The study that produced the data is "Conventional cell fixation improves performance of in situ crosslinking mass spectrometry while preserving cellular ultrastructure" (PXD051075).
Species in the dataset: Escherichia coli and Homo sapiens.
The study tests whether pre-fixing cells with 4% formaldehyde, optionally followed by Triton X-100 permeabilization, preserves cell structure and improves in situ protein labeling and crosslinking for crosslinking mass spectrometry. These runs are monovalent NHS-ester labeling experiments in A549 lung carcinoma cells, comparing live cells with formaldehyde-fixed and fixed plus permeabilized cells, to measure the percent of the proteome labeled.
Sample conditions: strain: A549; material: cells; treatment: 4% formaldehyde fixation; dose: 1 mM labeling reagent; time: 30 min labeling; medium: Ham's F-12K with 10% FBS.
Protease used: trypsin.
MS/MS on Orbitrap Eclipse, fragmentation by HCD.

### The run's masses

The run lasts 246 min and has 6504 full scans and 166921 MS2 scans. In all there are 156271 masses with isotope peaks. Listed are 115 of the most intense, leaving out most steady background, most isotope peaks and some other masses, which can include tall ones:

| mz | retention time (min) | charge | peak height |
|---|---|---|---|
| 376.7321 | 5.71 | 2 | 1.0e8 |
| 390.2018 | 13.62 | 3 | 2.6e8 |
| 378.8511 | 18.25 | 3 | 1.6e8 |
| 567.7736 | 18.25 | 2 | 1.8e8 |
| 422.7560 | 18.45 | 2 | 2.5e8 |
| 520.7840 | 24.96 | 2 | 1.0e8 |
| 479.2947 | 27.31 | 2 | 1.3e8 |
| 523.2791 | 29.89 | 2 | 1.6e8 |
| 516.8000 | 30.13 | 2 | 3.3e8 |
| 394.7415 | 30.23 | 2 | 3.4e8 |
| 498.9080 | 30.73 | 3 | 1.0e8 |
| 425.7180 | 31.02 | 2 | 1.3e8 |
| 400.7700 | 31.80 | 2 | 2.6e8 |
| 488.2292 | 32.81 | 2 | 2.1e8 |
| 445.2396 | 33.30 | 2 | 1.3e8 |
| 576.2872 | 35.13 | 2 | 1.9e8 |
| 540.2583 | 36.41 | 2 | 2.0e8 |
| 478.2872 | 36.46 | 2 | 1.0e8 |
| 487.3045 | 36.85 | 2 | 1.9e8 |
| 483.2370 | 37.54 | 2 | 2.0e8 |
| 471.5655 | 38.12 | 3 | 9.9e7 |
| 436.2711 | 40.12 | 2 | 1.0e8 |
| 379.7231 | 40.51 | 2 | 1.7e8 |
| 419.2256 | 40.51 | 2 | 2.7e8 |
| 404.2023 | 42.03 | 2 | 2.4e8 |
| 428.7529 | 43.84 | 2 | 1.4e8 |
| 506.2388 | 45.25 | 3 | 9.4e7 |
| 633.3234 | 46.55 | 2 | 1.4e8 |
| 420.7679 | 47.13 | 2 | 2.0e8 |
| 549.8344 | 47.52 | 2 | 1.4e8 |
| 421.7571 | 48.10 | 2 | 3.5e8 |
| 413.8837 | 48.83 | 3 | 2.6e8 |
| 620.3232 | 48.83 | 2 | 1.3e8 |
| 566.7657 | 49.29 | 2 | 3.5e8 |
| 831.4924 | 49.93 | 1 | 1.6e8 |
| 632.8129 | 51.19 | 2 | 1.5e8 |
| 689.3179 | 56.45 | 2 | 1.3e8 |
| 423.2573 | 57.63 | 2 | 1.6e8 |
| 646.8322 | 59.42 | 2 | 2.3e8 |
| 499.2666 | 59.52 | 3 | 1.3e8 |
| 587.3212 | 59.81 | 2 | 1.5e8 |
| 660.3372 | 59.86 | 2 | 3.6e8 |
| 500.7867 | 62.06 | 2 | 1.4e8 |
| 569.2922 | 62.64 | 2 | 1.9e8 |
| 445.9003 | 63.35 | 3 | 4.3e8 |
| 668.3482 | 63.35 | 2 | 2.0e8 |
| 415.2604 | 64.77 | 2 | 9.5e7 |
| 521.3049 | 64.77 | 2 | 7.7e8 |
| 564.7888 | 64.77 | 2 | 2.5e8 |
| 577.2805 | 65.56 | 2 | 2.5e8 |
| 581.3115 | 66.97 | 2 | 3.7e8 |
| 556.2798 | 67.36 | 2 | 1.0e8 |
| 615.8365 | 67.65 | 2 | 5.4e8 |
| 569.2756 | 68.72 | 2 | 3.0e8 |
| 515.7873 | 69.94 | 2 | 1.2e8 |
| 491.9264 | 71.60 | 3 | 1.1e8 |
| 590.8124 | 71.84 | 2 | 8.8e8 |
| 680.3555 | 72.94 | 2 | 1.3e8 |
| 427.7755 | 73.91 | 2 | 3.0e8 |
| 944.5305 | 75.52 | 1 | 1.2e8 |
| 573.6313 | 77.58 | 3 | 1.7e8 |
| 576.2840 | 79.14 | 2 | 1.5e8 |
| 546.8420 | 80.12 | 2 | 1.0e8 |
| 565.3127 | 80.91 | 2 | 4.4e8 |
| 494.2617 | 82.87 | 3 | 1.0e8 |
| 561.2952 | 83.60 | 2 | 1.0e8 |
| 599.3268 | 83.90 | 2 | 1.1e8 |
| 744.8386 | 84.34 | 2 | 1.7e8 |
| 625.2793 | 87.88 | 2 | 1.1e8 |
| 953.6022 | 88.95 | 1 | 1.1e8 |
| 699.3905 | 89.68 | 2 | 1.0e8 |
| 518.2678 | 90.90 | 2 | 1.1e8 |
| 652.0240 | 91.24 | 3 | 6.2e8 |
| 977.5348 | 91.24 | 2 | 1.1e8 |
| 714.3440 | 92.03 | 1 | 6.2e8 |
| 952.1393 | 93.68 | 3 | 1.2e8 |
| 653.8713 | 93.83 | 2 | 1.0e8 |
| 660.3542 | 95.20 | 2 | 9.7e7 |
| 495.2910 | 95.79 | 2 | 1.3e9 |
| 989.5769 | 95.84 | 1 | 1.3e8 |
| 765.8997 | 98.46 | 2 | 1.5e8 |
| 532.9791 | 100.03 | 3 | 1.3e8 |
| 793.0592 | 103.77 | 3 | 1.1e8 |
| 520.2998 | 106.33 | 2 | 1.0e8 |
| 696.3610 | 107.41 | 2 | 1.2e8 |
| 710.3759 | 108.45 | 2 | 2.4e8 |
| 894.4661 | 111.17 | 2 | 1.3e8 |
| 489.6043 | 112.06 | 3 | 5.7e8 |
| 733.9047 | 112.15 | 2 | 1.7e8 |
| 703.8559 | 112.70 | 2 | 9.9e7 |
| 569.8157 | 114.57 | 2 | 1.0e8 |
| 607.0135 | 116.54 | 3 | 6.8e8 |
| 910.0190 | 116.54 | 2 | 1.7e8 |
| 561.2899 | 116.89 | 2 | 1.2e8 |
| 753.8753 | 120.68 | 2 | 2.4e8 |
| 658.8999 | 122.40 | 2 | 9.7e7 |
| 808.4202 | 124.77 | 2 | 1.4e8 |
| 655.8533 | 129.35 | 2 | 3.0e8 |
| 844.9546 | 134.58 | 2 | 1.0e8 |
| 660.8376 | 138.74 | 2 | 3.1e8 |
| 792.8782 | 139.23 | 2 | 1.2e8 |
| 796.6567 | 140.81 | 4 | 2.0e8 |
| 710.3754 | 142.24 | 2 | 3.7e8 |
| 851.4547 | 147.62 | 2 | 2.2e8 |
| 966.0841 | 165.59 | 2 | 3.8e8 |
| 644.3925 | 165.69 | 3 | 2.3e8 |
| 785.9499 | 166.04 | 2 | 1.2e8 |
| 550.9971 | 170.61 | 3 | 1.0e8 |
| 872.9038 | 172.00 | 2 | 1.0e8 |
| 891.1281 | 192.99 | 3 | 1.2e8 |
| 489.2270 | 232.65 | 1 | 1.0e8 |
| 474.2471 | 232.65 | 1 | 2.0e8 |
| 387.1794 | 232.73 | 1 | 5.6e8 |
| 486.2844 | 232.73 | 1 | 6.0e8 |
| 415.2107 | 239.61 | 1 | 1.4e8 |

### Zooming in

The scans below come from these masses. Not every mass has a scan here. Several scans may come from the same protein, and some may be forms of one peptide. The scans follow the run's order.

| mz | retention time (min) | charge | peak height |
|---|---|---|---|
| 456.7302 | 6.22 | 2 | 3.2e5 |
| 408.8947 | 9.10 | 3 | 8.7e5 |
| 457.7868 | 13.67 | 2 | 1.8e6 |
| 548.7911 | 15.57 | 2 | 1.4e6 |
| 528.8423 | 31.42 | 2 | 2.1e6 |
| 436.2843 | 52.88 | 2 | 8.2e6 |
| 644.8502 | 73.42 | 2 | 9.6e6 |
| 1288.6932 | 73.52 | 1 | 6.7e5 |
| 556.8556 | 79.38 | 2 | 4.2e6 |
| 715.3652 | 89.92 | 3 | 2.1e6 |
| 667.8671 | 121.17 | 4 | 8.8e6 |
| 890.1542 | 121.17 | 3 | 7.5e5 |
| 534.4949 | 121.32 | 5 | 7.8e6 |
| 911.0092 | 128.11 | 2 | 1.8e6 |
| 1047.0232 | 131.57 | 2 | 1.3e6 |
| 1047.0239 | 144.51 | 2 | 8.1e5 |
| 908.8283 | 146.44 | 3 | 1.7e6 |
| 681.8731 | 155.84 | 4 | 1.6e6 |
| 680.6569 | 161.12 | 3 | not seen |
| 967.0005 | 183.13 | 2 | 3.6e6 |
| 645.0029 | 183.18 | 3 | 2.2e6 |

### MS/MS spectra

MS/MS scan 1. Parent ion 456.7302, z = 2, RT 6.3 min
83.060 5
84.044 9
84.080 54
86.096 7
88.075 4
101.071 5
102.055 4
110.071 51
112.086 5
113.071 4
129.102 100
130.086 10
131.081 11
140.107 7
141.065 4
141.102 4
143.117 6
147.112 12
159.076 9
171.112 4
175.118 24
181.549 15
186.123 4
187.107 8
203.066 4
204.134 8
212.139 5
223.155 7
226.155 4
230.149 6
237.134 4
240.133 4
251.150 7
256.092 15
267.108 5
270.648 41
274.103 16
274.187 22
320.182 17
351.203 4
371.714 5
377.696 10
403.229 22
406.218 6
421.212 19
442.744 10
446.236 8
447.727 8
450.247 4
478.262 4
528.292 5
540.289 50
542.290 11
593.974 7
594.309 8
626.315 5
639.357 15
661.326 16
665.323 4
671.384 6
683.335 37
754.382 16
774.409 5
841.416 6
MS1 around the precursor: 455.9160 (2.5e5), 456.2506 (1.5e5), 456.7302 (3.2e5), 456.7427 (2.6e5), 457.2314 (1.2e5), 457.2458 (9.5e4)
Sequence: ASDVHEVR, confident
Fragment matches:
y1 175.118
y2 274.187
y3 403.229
y4 540.289
y4^2+ 270.648
y5 639.357
y5^2+ 320.182
y6 754.382
y6^2+ 377.696
y7 841.416
y7^2+ 421.212
b2 159.076
b3 274.103
b2-H2O 141.065
b3-H2O 256.092
a2 131.081
p-H2O^2+ 447.727
int. SD 203.066
int. VH 237.134
int. HE 267.108
imm E-H2O 84.044
imm E 102.055
imm H 110.071
imm R-NH3 112.086

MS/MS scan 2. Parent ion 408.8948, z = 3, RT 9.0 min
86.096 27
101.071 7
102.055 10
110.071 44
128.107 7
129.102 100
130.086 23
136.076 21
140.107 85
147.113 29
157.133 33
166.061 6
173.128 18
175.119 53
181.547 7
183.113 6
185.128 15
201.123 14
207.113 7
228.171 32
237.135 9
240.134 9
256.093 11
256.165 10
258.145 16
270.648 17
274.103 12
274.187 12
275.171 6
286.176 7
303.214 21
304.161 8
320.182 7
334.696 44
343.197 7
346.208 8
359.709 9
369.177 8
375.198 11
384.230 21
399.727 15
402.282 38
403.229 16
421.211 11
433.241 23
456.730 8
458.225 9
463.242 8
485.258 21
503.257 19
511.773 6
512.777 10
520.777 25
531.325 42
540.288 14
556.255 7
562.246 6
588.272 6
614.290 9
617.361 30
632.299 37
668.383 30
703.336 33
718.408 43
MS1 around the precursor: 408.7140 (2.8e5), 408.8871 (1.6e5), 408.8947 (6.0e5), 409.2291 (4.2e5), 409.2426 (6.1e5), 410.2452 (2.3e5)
Sequence: K(prop)ASDVHEVRK, leaning; else (prop)-KASDVHEVRK, doubtful
These differ only in where the modification sits.
Fragment matches for the first candidate:
y1 147.113
y2 303.214
y3 402.282
y4 531.325
y5 668.383
y5^2+ 334.696
y6^2+ 384.230
y8^2+ 485.258
y9^2+ 520.777
b2 256.165
b3 343.197
b4 458.225
y1-H2O 129.102
y1-NH3 130.086
y9-H2O^2+ 511.773
a1 157.133
a2 228.171
int. ASD-H2O 256.093
int. ASD 274.103
imm E 102.055
imm H 110.071

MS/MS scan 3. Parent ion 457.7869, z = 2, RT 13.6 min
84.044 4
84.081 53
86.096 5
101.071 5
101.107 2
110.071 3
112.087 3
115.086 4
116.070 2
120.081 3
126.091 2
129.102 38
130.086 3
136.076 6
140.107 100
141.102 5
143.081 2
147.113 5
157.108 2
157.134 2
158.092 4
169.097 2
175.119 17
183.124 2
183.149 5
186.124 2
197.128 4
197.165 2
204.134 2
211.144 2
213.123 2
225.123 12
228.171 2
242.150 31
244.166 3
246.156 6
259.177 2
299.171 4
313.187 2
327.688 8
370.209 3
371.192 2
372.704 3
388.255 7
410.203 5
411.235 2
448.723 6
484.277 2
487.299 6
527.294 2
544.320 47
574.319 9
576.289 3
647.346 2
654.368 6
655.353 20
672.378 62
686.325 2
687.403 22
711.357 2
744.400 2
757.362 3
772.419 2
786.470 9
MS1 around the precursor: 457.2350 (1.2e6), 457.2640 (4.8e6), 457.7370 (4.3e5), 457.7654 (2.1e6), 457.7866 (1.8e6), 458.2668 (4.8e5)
Sequence: KVLGEK(prop)GK, tentative
Fragment matches:
y1 147.113
y2 204.134
y3 388.255
y5 574.319
y6 687.403
y7 786.470
b2 228.171
y1-H2O 129.102
y1-NH3 130.086
y2-H2O 186.124
b2-NH3 211.144
a1 101.107
imm E-H2O 84.044
imm K-NH3 84.081
imm L/I 86.096

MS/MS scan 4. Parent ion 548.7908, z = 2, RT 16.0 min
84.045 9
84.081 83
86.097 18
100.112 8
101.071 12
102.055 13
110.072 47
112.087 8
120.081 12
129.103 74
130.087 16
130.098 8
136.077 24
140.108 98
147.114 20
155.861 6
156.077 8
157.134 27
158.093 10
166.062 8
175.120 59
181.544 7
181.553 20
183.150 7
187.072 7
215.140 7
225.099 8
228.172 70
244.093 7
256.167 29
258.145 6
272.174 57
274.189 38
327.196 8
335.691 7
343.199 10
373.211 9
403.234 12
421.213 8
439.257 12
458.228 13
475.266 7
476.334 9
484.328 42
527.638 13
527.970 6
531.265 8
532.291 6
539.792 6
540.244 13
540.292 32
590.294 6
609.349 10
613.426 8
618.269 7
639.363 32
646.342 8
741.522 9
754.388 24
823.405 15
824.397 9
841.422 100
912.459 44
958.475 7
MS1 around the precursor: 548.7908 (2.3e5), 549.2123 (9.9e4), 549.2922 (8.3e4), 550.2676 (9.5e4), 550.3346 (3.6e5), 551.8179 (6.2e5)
Against scan 1, the neutral mass is about 184.12 Da heavier. Shared peaks include scan 1's y1, y2, y3, y4, y5, y6, y7 and y7^2+. Shifted by that mass: scan 1's b2 to 343.199 (b3 here), b3 to 458.228 (b4 here).
Sequence: K(prop)ASDVHEVR, leaning; else (prop)-KASDVHEVR, doubtful
These differ only in where the modification sits.
Fragment matches for the first candidate:
y1 175.120
y2 274.189
y3 403.234
y4 540.292
y5 639.363
y6 754.388
y7 841.422
y7^2+ 421.213
y8 912.459
b2 256.167
b3 343.199
b4 458.228
b7 823.405
y1-NH3 158.093
y7-NH3 824.397
a1 157.134
a2 228.172
p-H2O^2+ 539.792
imm E-H2O 84.045
imm E 102.055
imm H 110.072
imm R-NH3 112.087

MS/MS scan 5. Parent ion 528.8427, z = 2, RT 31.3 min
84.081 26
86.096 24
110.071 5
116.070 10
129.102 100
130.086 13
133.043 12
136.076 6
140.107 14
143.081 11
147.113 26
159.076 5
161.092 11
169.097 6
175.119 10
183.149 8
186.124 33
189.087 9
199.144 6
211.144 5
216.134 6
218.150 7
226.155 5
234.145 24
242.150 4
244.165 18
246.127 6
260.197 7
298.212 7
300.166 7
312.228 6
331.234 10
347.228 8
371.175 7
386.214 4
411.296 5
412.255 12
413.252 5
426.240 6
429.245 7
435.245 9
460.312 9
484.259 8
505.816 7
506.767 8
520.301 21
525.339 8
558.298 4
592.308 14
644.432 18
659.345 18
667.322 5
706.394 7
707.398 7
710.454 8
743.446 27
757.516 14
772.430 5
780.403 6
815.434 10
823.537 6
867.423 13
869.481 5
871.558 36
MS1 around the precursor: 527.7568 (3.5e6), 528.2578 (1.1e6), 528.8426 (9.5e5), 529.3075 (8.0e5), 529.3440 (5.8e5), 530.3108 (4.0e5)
Sequence: GKNIK(prop)IISK, fairly confident
Fragment matches:
y1 147.113
y2 234.145
y3 347.228
y4 460.312
y5 644.432
y6 757.516
y7 871.558
b2 186.124
b3 300.166
b4 413.252
b6 710.454
b7 823.537
y1-H2O 129.102
y1-NH3 130.086
y2-H2O 216.134
b2-NH3 169.097
int. IK(prop)I 411.296
int. NIK(prop) 412.255
int. NIK(prop)I 525.339
imm K-NH3 84.081
imm L/I 86.096

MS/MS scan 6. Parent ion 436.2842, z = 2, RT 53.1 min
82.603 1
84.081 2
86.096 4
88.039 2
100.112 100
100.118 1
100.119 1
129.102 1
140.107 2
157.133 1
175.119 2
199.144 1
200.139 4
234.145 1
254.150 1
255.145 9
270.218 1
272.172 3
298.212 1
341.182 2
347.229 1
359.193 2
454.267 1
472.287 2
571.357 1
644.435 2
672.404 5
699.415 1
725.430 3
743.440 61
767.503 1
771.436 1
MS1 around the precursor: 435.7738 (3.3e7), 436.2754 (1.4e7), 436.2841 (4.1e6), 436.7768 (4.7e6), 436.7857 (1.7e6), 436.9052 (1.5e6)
Sequence: NIK(prop)IISK, tentative
Fragment matches:
y2 234.145
y3 347.229
y5 644.435
y1-H2O 129.102
a2 200.139
imm K-NH3 84.081
imm L/I 86.096

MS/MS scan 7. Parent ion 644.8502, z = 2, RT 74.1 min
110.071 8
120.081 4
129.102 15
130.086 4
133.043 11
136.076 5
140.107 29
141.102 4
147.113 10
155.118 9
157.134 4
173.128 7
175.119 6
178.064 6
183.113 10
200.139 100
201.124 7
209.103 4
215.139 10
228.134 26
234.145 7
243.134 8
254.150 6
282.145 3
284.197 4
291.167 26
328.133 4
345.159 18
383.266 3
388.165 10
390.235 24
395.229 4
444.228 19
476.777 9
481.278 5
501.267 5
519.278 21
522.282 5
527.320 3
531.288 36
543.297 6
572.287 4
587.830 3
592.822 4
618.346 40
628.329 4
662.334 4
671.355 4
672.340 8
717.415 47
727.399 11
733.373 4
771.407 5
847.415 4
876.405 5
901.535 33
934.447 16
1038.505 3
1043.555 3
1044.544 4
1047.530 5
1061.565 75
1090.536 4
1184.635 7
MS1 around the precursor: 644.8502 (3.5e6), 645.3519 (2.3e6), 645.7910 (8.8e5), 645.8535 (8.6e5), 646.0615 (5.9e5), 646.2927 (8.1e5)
Sequence: NIC(cam)K(prop)VVEVGSK, fairly confident
Fragment matches:
y1 147.113
y2 234.145
y3 291.167
y4 390.235
y5 519.278
y6 618.346
y7 717.415
y8 901.535
y9 1061.565
y9^2+ 531.288
y10^2+ 587.830
b2 228.134
b3 388.165
b4 572.287
b5 671.355
y1-H2O 129.102
y1-NH3 130.086
y5-H2O 501.267
y9-H2O 1043.555
y9-NH3 1044.544
y9-H2O^2+ 522.282
a2 200.139
int. K(prop)V 284.197
int. C(cam)K(prop) 345.159
int. K(prop)VV 383.266
int. C(cam)K(prop)V 444.228
int. C(cam)K(prop)VV 543.297
imm C(cam) 133.043

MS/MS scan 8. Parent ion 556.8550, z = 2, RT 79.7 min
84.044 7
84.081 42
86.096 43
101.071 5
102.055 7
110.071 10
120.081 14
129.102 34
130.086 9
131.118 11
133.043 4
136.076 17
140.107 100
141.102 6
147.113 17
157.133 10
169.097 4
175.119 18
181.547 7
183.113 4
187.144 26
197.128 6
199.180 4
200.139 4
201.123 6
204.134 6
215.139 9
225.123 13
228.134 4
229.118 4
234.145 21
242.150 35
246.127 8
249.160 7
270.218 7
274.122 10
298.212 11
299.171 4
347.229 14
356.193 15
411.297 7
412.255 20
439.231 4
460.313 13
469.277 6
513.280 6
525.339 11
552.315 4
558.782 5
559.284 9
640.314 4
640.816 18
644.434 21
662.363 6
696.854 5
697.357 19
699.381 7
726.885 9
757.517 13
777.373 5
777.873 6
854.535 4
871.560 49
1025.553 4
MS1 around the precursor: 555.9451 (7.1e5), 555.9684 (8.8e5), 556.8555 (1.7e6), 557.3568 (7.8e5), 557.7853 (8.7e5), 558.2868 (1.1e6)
Compared with scan 5, this peptide measures about 56.02 Da heavier. Shared peaks include scan 5's y1, y2, y3, y4, y5, y6 and y7. Shifted by that mass: scan 5's b2 to 242.150, b3 to 356.193, b4 to 469.277.
Sequence: GK(prop)NIK(prop)IISK, fairly confident
Fragment matches:
y1 147.113
y2 234.145
y3 347.229
y4 460.313
y5 644.434
y6 757.517
y7 871.560
b2 242.150
b3 356.193
b4 469.277
y1-H2O 129.102
y1-NH3 130.086
y7-NH3 854.535
b2-NH3 225.123
int. IK(prop)I 411.297
int. K(prop)NI 412.255
int. NIK(prop)I 525.339
imm K-NH3 84.081
imm L/I 86.096

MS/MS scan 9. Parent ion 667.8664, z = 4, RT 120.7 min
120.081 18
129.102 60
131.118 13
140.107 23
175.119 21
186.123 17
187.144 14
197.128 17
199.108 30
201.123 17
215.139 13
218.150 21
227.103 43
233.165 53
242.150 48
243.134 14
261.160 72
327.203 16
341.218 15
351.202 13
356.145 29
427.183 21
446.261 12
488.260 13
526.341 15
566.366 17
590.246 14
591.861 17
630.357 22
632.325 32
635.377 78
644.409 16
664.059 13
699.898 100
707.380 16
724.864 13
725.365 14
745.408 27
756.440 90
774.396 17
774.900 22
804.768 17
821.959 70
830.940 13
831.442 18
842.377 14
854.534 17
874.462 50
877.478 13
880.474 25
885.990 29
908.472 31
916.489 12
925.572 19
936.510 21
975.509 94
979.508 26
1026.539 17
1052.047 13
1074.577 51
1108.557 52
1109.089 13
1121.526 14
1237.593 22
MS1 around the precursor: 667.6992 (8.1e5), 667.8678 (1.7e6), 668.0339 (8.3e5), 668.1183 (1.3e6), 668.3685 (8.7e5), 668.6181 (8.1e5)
Sequence: AGKPVIC(cam)ATQMLESMIK(prop)KPRPTR, tentative; else AGKPVIC(cam)ATQMLESMIKK(prop)PRPTR, doubtful
These differ only in where the modification sits.
Fragment matches for the first candidate:
y1 175.119
y8^2+ 526.341
y9^2+ 591.861
y10^2+ 635.377
y11^2+ 699.898
y12^2+ 756.440
y13^2+ 821.959
y14^2+ 885.990
y15^2+ 936.510
y17^2+ 1052.047
y20^3+ 804.768
b6 566.366
b10 1026.539
y14-NH3^2+ 877.478
b3-H2O^2+ 120.081
b9-H2O 880.474

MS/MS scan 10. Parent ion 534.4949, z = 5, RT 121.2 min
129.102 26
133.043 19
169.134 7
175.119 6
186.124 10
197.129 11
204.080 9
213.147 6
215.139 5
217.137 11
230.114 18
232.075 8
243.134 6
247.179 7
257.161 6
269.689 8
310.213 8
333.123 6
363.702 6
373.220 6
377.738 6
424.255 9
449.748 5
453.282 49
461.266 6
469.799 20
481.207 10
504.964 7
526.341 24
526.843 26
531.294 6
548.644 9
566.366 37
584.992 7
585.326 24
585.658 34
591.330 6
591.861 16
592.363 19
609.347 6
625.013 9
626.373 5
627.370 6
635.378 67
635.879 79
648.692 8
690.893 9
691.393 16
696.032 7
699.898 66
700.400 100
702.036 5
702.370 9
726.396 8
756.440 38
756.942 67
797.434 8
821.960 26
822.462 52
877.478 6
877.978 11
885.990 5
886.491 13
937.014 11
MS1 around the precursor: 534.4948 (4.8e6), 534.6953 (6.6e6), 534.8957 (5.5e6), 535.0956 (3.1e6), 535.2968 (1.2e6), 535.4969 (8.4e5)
Sequence: AGKPVIC(cam)ATQMLESMIK(prop)KPRPTR, leaning; else AGKPVIC(cam)ATQMLESMIKK(prop)PRPTR, doubtful
These differ only in where the modification sits.
Fragment matches for the first candidate:
y1 175.119
y3 373.220
y5 626.373
y6^2+ 377.738
y7^2+ 469.799
y8^2+ 526.341
y9^2+ 591.861
y10^2+ 635.378
y11^2+ 699.898
y12^2+ 756.440
y13^2+ 821.960
y14^2+ 885.990
b3 257.161
b5 453.282
b6 566.366
b7 726.396
b7^2+ 363.702
b8 797.434
b9^2+ 449.748
y5-NH3 609.347
y11-H2O^2+ 690.893
y14-NH3^2+ 877.478
int. PVI 310.213
int. C(cam)AT 333.123
imm C(cam) 133.043
y8^2+ isotope 526.843
y9^2+ isotope 592.363
y10^2+ isotope 635.879
y11^2+ isotope 700.400
y12^2+ isotope 756.942
y14-NH3^2+ isotope 877.978

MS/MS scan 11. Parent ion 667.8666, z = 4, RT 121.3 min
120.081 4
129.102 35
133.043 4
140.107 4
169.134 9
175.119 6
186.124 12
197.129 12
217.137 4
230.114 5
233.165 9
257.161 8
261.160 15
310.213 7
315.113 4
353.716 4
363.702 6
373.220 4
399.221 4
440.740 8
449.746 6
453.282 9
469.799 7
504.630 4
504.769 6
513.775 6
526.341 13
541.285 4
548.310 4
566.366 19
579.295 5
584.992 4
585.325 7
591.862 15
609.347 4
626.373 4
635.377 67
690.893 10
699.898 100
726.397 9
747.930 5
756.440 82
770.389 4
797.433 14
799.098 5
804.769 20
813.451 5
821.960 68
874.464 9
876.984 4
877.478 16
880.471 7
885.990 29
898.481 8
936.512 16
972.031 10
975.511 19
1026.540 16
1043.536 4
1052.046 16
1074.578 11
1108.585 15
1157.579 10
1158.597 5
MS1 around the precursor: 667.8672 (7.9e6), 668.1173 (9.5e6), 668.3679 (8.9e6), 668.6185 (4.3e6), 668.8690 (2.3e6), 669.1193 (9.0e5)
Sequence: AGKPVIC(cam)ATQMLESMIK(prop)KPRPTR, leaning; else AGKPVIC(cam)ATQMLESMIKK(prop)PRPTR, doubtful
These differ only in where the modification sits.
Fragment matches for the first candidate:
y1 175.119
y3 373.220
y5 626.373
y7^2+ 469.799
y8^2+ 526.341
y9^2+ 591.862
y10^2+ 635.377
y11^2+ 699.898
y12^2+ 756.440
y12^3+ 504.630
y13^2+ 821.960
y13^3+ 548.310
y14^2+ 885.990
y15^2+ 936.512
y16^2+ 972.031
y17^2+ 1052.046
y18^2+ 1108.585
y20^3+ 804.769
b3 257.161
b5 453.282
b6 566.366
b7 726.397
b7^2+ 363.702
b8 797.433
b8^2+ 399.221
b9 898.481
b9^2+ 449.746
b10 1026.540
b10^2+ 513.775
b11 1157.579
b11^2+ 579.295
y5-NH3 609.347
y11-H2O^2+ 690.893
y12-NH3^2+ 747.930
y13-NH3^2+ 813.451
y14-H2O^2+ 876.984
y14-NH3^2+ 877.478
y17-NH3^2+ 1043.536
b3-H2O^2+ 120.081
b9-H2O 880.471
b9-H2O^2+ 440.740
b10-H2O^2+ 504.769
int. PV-CO 169.134
int. GK 186.124
int. PV 197.129
int. TQ 230.114
int. PVI 310.213
imm C(cam) 133.043

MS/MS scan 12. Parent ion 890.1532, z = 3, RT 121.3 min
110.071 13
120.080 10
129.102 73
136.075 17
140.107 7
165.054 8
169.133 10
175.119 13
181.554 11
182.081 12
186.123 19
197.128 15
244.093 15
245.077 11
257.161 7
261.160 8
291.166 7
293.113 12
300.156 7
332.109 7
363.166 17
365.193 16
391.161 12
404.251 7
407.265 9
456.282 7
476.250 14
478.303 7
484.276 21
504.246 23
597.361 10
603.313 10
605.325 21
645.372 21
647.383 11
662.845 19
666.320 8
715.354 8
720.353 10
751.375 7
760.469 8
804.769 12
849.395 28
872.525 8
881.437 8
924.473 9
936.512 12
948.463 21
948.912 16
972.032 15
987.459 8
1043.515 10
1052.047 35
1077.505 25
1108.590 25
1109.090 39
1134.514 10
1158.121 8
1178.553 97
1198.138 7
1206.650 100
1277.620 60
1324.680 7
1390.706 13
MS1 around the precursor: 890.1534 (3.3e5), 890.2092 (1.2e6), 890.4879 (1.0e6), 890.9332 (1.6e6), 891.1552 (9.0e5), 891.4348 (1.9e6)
Sequence: AGKPVIC(cam)ATQMLESMIK(prop)KPRPTR, doubtful; else AGKPVIC(cam)ATQMLESMIKK(prop)PRPTR, doubtful
These differ only in where the modification sits.
Fragment matches for the first candidate:
y1 175.119
y15^2+ 936.512
y16^2+ 972.032
y17^2+ 1052.047
y18^2+ 1108.590
y19^2+ 1158.121
y20^2+ 1206.650
y20^3+ 804.769
b3 257.161
y20-NH3^2+ 1198.138
b3-H2O^2+ 120.080
y18^2+ isotope 1109.090

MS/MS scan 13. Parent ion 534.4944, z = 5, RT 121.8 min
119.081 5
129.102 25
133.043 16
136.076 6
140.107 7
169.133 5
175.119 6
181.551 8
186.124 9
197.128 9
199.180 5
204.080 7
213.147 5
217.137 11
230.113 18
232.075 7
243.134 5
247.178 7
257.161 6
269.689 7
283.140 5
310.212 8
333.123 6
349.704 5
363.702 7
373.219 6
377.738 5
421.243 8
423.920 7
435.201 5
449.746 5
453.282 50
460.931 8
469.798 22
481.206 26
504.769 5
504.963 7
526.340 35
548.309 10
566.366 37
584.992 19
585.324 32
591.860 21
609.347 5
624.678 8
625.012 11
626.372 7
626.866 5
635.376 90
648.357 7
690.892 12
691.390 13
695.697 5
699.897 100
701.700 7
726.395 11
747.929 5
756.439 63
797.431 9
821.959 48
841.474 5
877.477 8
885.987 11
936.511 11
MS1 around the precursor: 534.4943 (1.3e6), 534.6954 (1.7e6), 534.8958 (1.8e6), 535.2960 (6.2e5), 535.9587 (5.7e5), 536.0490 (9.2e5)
Sequence: AGKPVIC(cam)ATQMLESMIK(prop)KPRPTR, fairly confident; else AGKPVIC(cam)ATQMLESMIKK(prop)PRPTR, doubtful
These differ only in where the modification sits.
Fragment matches for the first candidate:
y1 175.119
y3 373.219
y5 626.372
y6^2+ 377.738
y7^2+ 469.798
y8^2+ 526.340
y9^2+ 591.860
y10^2+ 635.376
y10^3+ 423.920
y11^2+ 699.897
y12^2+ 756.439
y13^2+ 821.959
y13^3+ 548.309
y14^2+ 885.987
y15^2+ 936.511
y15^3+ 624.678
y16^3+ 648.357
y17^3+ 701.700
b3 257.161
b5 453.282
b6 566.366
b7 726.395
b7^2+ 363.702
b8 797.431
b9^2+ 449.746
y5-NH3 609.347
y10-NH3^2+ 626.866
y11-H2O^2+ 690.892
y11-NH3^2+ 691.390
y12-NH3^2+ 747.929
y14-NH3^2+ 877.477
b10-H2O^2+ 504.769
int. PV-CO 169.133
int. GK 186.124
int. PV 197.128
int. C(cam)A-CO 204.080
int. TQ 230.113
int. C(cam)A 232.075
int. LE 243.134
int. PVI 310.212
int. C(cam)AT 333.123
imm C(cam) 133.043
y15^3+ isotope 625.012

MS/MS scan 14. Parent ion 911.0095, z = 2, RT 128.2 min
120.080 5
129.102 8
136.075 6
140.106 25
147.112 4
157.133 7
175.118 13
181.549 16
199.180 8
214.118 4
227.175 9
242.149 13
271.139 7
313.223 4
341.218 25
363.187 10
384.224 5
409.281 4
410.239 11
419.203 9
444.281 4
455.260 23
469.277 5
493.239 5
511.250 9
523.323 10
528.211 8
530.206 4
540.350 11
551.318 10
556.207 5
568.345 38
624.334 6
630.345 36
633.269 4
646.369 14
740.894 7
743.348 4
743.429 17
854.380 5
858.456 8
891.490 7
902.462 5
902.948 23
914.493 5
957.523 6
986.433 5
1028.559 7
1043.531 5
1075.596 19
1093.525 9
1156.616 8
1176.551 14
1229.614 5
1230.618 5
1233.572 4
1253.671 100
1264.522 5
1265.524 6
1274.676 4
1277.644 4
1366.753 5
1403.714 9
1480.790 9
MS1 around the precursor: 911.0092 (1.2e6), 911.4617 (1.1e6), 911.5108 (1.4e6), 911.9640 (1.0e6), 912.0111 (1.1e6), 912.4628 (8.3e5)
Sequence: K(prop)GVNLPGAAVDLPAVSEK, fairly confident
Fragment matches:
y1 147.112
y3 363.187
y6 630.345
y7 743.429
y8 858.456
y9 957.523
y10 1028.559
y12 1156.616
y13 1253.671
y14 1366.753
y15 1480.790
b2 242.149
b3 341.218
b4 455.260
b5 568.345
y1-H2O 129.102
b5-NH3 551.318
a1 157.133
a3 313.223
a5 540.350
int. VN 214.118
int. GVN 271.139
int. GVNL 384.224
int. PGAAVD 511.250

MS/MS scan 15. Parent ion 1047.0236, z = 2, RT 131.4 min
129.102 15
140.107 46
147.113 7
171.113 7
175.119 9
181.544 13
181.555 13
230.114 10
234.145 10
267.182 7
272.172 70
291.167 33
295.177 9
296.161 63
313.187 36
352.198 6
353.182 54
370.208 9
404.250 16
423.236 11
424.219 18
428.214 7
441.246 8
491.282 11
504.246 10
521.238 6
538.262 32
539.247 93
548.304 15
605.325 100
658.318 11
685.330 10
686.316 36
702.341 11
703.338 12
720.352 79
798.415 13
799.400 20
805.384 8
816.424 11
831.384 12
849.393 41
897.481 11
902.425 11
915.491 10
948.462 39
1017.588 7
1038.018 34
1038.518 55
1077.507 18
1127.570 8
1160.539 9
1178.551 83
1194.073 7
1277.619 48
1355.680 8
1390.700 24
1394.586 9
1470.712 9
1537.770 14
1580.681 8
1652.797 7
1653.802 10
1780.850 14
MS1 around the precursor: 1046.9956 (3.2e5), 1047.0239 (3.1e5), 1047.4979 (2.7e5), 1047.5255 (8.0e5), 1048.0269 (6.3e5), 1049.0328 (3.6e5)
Sequence: QK(prop)GADFLVTEVEN(deam)GGSLGSK, fairly confident
Fragment matches:
y1 147.113
y2 234.145
y3 291.167
y4 404.250
y5 491.282
y6 548.304
y7 605.325
y8 720.352
y9 849.393
y10 948.462
y11 1077.507
y12 1178.551
y13 1277.619
y14 1390.700
y15 1537.770
y16 1652.797
y18 1780.850
b2 313.187
b3 370.208
b4 441.246
b6 703.338
b7 816.424
b8 915.491
y1-H2O 129.102
y8-H2O 702.341
y9-H2O 831.384
y12-H2O 1160.539
b2-H2O 295.177
b2-NH3 296.161
b3-H2O 352.198
b3-NH3 353.182
b4-H2O 423.236
b4-NH3 424.219
b5-H2O 538.262
b6-H2O 685.330
b6-NH3 686.316
b7-H2O 798.415
b7-NH3 799.400
b8-H2O 897.481
b10-H2O 1127.570
b12-H2O 1355.680
b13-H2O 1470.712
p-H2O^2+ 1038.018
p-NH3^2+ 1038.518
int. LG 171.113
int. K(prop)GAD 428.214
y16 isotope 1653.802

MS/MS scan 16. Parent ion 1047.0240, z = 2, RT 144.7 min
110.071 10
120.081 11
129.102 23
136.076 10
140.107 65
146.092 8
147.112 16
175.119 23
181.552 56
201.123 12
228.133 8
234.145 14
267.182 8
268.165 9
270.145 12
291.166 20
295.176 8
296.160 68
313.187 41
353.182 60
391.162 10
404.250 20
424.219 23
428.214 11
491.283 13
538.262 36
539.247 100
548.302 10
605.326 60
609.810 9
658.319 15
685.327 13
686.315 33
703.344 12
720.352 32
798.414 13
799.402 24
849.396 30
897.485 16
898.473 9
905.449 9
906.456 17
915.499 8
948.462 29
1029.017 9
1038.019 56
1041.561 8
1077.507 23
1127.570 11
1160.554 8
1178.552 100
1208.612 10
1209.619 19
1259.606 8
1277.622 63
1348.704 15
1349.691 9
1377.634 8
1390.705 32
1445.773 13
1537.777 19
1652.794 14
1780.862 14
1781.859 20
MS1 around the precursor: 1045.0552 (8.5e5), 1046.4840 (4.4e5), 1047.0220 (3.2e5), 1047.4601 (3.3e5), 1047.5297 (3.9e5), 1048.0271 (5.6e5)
Same precursor as scan 15, but 13 min later. Recurring here: scan 15's y10, y11, y12, y13, y14, y15, y16 and y18.
Sequence: QK(prop)GADFLVTEVEN(deam)GGSLGSK, fairly confident
Fragment matches:
y1 147.112
y2 234.145
y3 291.166
y4 404.250
y5 491.283
y6 548.302
y7 605.326
y8 720.352
y9 849.396
y10 948.462
y11 1077.507
y12 1178.552
y13 1277.622
y14 1390.705
y15 1537.777
y16 1652.794
y18 1780.862
b2 313.187
b6 703.344
b8 915.499
y1-H2O 129.102
y12-H2O 1160.554
y13-H2O 1259.606
b2-H2O 295.176
b2-NH3 296.160
b3-NH3 353.182
b4-NH3 424.219
b5-H2O 538.262
b6-H2O 685.327
b6-NH3 686.315
b7-H2O 798.414
b7-NH3 799.402
b8-H2O 897.485
b8-NH3 898.473
b10-H2O 1127.570
p-H2O^2+ 1038.019
int. VT 201.123
int. GADF 391.162
int. K(prop)GAD 428.214
imm F 120.081
y18 isotope 1781.859

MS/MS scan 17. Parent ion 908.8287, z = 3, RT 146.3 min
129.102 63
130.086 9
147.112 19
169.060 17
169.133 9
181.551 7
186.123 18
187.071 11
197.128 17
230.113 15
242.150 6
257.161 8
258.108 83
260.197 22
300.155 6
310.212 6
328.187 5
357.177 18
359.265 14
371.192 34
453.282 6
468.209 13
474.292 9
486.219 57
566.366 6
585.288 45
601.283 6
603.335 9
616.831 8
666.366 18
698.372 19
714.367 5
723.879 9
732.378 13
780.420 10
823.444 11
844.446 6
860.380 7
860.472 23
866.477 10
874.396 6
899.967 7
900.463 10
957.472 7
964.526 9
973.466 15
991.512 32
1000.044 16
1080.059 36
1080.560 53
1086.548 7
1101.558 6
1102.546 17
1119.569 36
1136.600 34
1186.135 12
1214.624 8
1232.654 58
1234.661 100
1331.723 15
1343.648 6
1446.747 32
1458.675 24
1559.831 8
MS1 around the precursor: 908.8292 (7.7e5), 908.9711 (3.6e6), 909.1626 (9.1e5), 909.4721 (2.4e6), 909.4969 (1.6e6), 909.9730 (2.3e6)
Sequence: AGKPVIC(cam)ATQMLESMIK(prop)K(prop)PRPTR, doubtful
Fragment matches:
y15^2+ 964.526
y16^2+ 1000.044
y17^2+ 1080.059
y18^2+ 1136.600
y19^2+ 1186.135
y20^2+ 1234.661
y20^3+ 823.444
b3 257.161
b5 453.282
b6 566.366
y17^2+ isotope 1080.560

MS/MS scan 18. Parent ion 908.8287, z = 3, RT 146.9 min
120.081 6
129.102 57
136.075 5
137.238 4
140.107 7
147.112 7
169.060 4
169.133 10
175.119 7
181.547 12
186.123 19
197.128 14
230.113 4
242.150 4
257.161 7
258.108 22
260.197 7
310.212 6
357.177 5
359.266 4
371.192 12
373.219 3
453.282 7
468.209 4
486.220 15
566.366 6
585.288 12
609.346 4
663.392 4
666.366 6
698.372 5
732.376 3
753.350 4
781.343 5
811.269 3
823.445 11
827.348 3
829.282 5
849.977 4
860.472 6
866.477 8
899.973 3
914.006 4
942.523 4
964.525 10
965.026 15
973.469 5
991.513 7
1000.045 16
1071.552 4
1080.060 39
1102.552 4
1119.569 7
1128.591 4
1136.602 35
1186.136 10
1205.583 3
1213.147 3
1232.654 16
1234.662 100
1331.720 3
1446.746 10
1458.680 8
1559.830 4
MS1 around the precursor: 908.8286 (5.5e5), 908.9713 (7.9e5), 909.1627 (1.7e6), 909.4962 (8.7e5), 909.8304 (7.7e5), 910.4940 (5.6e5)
Compared with scan 13, this peptide measures about 56.03 Da heavier. Recurring here: scan 13's b3, b5, b6, y1 and y3. Shifted by that mass, divided by the ion's charge: scan 13's y10^2+ to 663.392, y13^2+ to 849.977, y14^2+ to 914.006, y15^2+ to 964.525.
Sequence: AGKPVIC(cam)ATQMLESMIK(prop)K(prop)PRPTR, leaning
Fragment matches:
y1 175.119
y3 373.219
y10^2+ 663.392
y13^2+ 849.977
y14^2+ 914.006
y15^2+ 964.525
y16^2+ 1000.045
y17^2+ 1080.060
y18^2+ 1136.602
y19^2+ 1186.136
y20^2+ 1234.662
y20^3+ 823.445
b3 257.161
b5 453.282
b6 566.366
y5-NH3 609.346
y17-NH3^2+ 1071.552
b3-H2O^2+ 120.081
int. PV-CO 169.133
int. GK 186.123
int. PV 197.128
int. TQ 230.113
int. PVI 310.212
y15^2+ isotope 965.026

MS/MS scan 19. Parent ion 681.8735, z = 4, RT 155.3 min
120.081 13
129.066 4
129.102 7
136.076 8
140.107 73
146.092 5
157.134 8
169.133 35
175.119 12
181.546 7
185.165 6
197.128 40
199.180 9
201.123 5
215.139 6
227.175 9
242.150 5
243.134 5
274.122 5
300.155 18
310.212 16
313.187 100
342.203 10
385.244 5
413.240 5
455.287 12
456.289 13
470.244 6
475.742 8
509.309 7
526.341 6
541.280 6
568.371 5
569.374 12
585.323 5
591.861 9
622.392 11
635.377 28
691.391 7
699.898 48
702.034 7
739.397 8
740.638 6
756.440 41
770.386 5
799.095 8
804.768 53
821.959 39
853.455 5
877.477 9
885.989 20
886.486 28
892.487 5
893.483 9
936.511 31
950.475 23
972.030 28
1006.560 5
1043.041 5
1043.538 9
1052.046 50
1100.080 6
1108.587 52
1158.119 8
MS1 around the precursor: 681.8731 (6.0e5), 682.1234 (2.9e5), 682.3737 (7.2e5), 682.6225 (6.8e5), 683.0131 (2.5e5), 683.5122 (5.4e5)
Sequence: AGK(prop)PVIC(cam)ATQMLESMIKK(prop)PRPTR, tentative; else AGK(prop)PVIC(cam)ATQMLESMIK(prop)KPRPTR, tentative
These differ only in where the modification sits.
Fragment matches for the first candidate:
y1 175.119
y8^2+ 526.341
y9^2+ 591.861
y10^2+ 635.377
y11^2+ 699.898
y12^2+ 756.440
y13^2+ 821.959
y14^2+ 885.989
y15^2+ 936.511
y16^2+ 972.030
y17^2+ 1052.046
y18^2+ 1108.587
y18^3+ 739.397
y19^2+ 1158.119
y20^3+ 804.768
b2 129.066
b3 313.187
b5 509.309
b6 622.392
b8 853.455
y14-NH3^2+ 877.477
y17-H2O^2+ 1043.041
y17-NH3^2+ 1043.538
y18-NH3^2+ 1100.080
int. PV-CO 169.133
int. PV 197.128
int. LE-CO 215.139
int. GK(prop) 242.150
int. LE 243.134
int. IC(cam) 274.122
int. PVI 310.212
int. PVIC(cam) 470.244
int. PVIC(cam)A 541.280
y14^2+ isotope 886.486

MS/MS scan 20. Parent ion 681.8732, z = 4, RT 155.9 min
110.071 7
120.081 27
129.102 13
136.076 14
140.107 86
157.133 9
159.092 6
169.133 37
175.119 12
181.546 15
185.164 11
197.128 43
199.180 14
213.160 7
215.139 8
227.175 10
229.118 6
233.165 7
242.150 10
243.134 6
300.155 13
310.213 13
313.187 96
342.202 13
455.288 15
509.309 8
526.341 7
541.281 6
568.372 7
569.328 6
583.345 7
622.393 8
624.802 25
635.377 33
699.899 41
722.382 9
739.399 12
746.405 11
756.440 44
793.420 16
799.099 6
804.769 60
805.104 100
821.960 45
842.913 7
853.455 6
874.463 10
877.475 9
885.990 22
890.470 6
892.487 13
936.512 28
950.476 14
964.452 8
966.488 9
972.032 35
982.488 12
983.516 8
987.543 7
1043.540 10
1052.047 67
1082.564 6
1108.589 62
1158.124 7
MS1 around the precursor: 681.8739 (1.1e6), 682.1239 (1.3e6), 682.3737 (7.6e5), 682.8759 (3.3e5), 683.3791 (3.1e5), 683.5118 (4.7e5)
Sequence: AGK(prop)PVIC(cam)ATQMLESMIKK(prop)PRPTR, tentative; else AGK(prop)PVIC(cam)ATQMLESMIK(prop)KPRPTR, tentative
These differ only in where the modification sits.
Fragment matches for the first candidate:
y1 175.119
y8^2+ 526.341
y10^2+ 635.377
y11^2+ 699.899
y12^2+ 756.440
y13^2+ 821.960
y14^2+ 885.990
y15^2+ 936.512
y16^2+ 972.032
y17^2+ 1052.047
y18^2+ 1108.589
y18^3+ 739.399
y19^2+ 1158.124
y20^3+ 804.769
b3 313.187
b5 509.309
b6 622.393
b8 853.455
b10 1082.564
y9-NH3^2+ 583.345
y14-NH3^2+ 877.475
y17-NH3^2+ 1043.540
int. PV-CO 169.133
int. VI-CO 185.164
int. PV 197.128
int. VI 213.160
int. LE-CO 215.139
int. GK(prop) 242.150
int. LE 243.134
int. PVI 310.213
int. PVIC(cam)A 541.281
y20^3+ isotope 805.104

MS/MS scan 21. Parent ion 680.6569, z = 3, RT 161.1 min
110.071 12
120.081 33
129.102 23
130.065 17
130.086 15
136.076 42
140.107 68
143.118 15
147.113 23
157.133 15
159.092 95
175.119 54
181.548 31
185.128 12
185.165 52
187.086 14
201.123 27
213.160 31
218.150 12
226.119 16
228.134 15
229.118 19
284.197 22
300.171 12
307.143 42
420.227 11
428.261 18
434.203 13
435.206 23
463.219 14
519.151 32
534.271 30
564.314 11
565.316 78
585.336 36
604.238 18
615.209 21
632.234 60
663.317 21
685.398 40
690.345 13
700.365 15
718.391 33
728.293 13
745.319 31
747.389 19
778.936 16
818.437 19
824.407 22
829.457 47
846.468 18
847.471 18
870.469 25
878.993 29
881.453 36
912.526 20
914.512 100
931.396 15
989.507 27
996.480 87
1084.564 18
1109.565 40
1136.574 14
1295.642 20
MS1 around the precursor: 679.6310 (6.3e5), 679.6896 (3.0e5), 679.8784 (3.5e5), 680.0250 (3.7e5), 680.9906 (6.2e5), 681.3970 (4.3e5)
Sequence: C(cam)DENILWLDYK(prop)NIC(cam)K, fairly confident
Fragment matches:
y1 147.113
y2 307.143
y3 420.227
y4 534.271
y5 718.391
y6 881.453
y7 996.480
y8 1109.565
y9 1295.642
y12^2+ 818.437
b4 519.151
b5 632.234
b6 745.319
b7 931.396
y1-H2O 129.102
y1-NH3 130.086
b5-NH3 615.209
b6-NH3 728.293
a5 604.238
int. DYK(prop) 463.219
imm Y 136.076
imm W 159.092

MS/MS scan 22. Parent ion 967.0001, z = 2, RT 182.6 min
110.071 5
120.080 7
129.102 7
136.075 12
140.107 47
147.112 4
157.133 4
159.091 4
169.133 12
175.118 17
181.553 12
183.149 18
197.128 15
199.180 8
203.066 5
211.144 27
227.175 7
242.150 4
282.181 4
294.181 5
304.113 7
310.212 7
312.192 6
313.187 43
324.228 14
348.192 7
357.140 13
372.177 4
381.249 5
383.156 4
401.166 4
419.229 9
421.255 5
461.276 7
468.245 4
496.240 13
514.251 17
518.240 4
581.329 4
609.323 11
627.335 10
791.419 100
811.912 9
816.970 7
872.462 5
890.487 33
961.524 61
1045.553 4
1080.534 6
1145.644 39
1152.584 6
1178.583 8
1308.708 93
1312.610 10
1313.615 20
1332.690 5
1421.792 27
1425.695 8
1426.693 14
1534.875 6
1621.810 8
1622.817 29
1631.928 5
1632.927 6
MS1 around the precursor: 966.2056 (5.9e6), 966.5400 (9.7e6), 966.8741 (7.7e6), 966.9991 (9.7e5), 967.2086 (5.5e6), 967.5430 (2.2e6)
Sequence: none found

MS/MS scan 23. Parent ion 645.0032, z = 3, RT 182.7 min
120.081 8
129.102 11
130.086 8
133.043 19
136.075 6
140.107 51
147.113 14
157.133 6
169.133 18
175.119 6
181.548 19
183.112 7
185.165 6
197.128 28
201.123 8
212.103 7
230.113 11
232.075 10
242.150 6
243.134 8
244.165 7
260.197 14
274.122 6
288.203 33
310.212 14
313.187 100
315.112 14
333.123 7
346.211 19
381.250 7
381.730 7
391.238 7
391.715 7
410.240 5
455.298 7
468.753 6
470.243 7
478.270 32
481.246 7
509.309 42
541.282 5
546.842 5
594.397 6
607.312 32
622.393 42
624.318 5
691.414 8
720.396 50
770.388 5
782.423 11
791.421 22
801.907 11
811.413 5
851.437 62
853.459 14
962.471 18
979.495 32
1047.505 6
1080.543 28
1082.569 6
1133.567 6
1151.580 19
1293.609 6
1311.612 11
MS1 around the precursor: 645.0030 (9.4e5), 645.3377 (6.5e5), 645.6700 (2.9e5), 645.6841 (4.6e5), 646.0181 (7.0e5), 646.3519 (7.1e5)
Sequence: AGK(prop)PVIC(cam)ATQMLESMIK, fairly confident
Fragment matches:
y1 147.113
y2 260.197
y3 391.238
y4 478.270
y5 607.312
y6 720.396
y7 851.437
y8 979.495
y9 1080.543
y10 1151.580
y11 1311.612
b3 313.187
b4 410.240
b5 509.309
b6 622.393
b7 782.423
b7^2+ 391.715
b8 853.459
b10 1082.569
y1-H2O 129.102
y1-NH3 130.086
y8-NH3 962.471
y8-H2O^2+ 481.246
y10-H2O 1133.567
y11-H2O 1293.609
y14-H2O^2+ 801.907
b9-H2O^2+ 468.753
a6 594.397
int. PV-CO 169.133
int. PV 197.128
int. TQ-H2O 212.103
int. TQ 230.113
int. C(cam)A 232.075
int. GK(prop) 242.150
int. LE 243.134
int. IC(cam) 274.122
int. PVI 310.212
int. C(cam)AT-H2O 315.112
int. C(cam)AT 333.123
int. K(prop)PV 381.250
int. PVIC(cam) 470.243
int. PVIC(cam)A 541.282
imm C(cam) 133.043

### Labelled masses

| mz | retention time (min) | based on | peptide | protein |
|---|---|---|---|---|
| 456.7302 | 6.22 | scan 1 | ASDVHEVR | PKM |
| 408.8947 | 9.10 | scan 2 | K(prop)ASDVHEVRK (site uncertain) | PKM |
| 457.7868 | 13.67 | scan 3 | KVLGEK(prop)GK (only a guess) | PKM, if the peptide is right |
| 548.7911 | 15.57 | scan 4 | K(prop)ASDVHEVR (site uncertain) | PKM |
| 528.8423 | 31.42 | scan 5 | GKNIK(prop)IISK | PKM |
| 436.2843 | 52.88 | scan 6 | NIK(prop)IISK (only a guess) | PKM, if the peptide is right |
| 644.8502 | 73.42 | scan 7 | NIC(cam)K(prop)VVEVGSK | PKM |
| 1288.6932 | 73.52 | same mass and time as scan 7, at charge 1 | NIC(cam)K(prop)VVEVGSK | PKM |
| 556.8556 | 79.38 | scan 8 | GK(prop)NIK(prop)IISK | PKM |
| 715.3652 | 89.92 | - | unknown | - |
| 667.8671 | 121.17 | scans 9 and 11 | AGKPVIC(cam)ATQMLESMIK(prop)KPRPTR (site uncertain) | PKM |
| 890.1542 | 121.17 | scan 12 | AGKPVIC(cam)ATQMLESMIK(prop)KPRPTR (only a guess) | PKM, if the peptide is right |
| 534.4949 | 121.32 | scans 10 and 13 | AGKPVIC(cam)ATQMLESMIK(prop)KPRPTR (site uncertain) | PKM |
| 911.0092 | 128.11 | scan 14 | K(prop)GVNLPGAAVDLPAVSEK | PKM |
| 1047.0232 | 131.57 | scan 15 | QK(prop)GADFLVTEVEN(deam)GGSLGSK | PKM |
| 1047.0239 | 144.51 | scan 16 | QK(prop)GADFLVTEVEN(deam)GGSLGSK | PKM |
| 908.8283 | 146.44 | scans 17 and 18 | AGKPVIC(cam)ATQMLESMIK(prop)K(prop)PRPTR (uncertain) | PKM, if the peptide is right |
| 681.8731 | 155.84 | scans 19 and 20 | AGK(prop)PVIC(cam)ATQMLESMIKK(prop)PRPTR (site uncertain) | PKM |
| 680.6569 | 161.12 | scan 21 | C(cam)DENILWLDYK(prop)NIC(cam)K | PKM |
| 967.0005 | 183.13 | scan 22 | unknown | - |
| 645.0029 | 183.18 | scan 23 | AGK(prop)PVIC(cam)ATQMLESMIK | PKM |

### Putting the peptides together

- Scans 1, 2, 4, 5, 7, 8, 9, 10, 11, 13, 14, 15, 16, 19, 20, 21 and 23: 10 peptides of Pyruvate kinase PKM (PKM, P14618). These scans cover residues 152-173, 187-224, 247-256, 262-270 and 320-342 of its 531 residues. Scans 3, 6, 12, 17 and 18 may belong here too.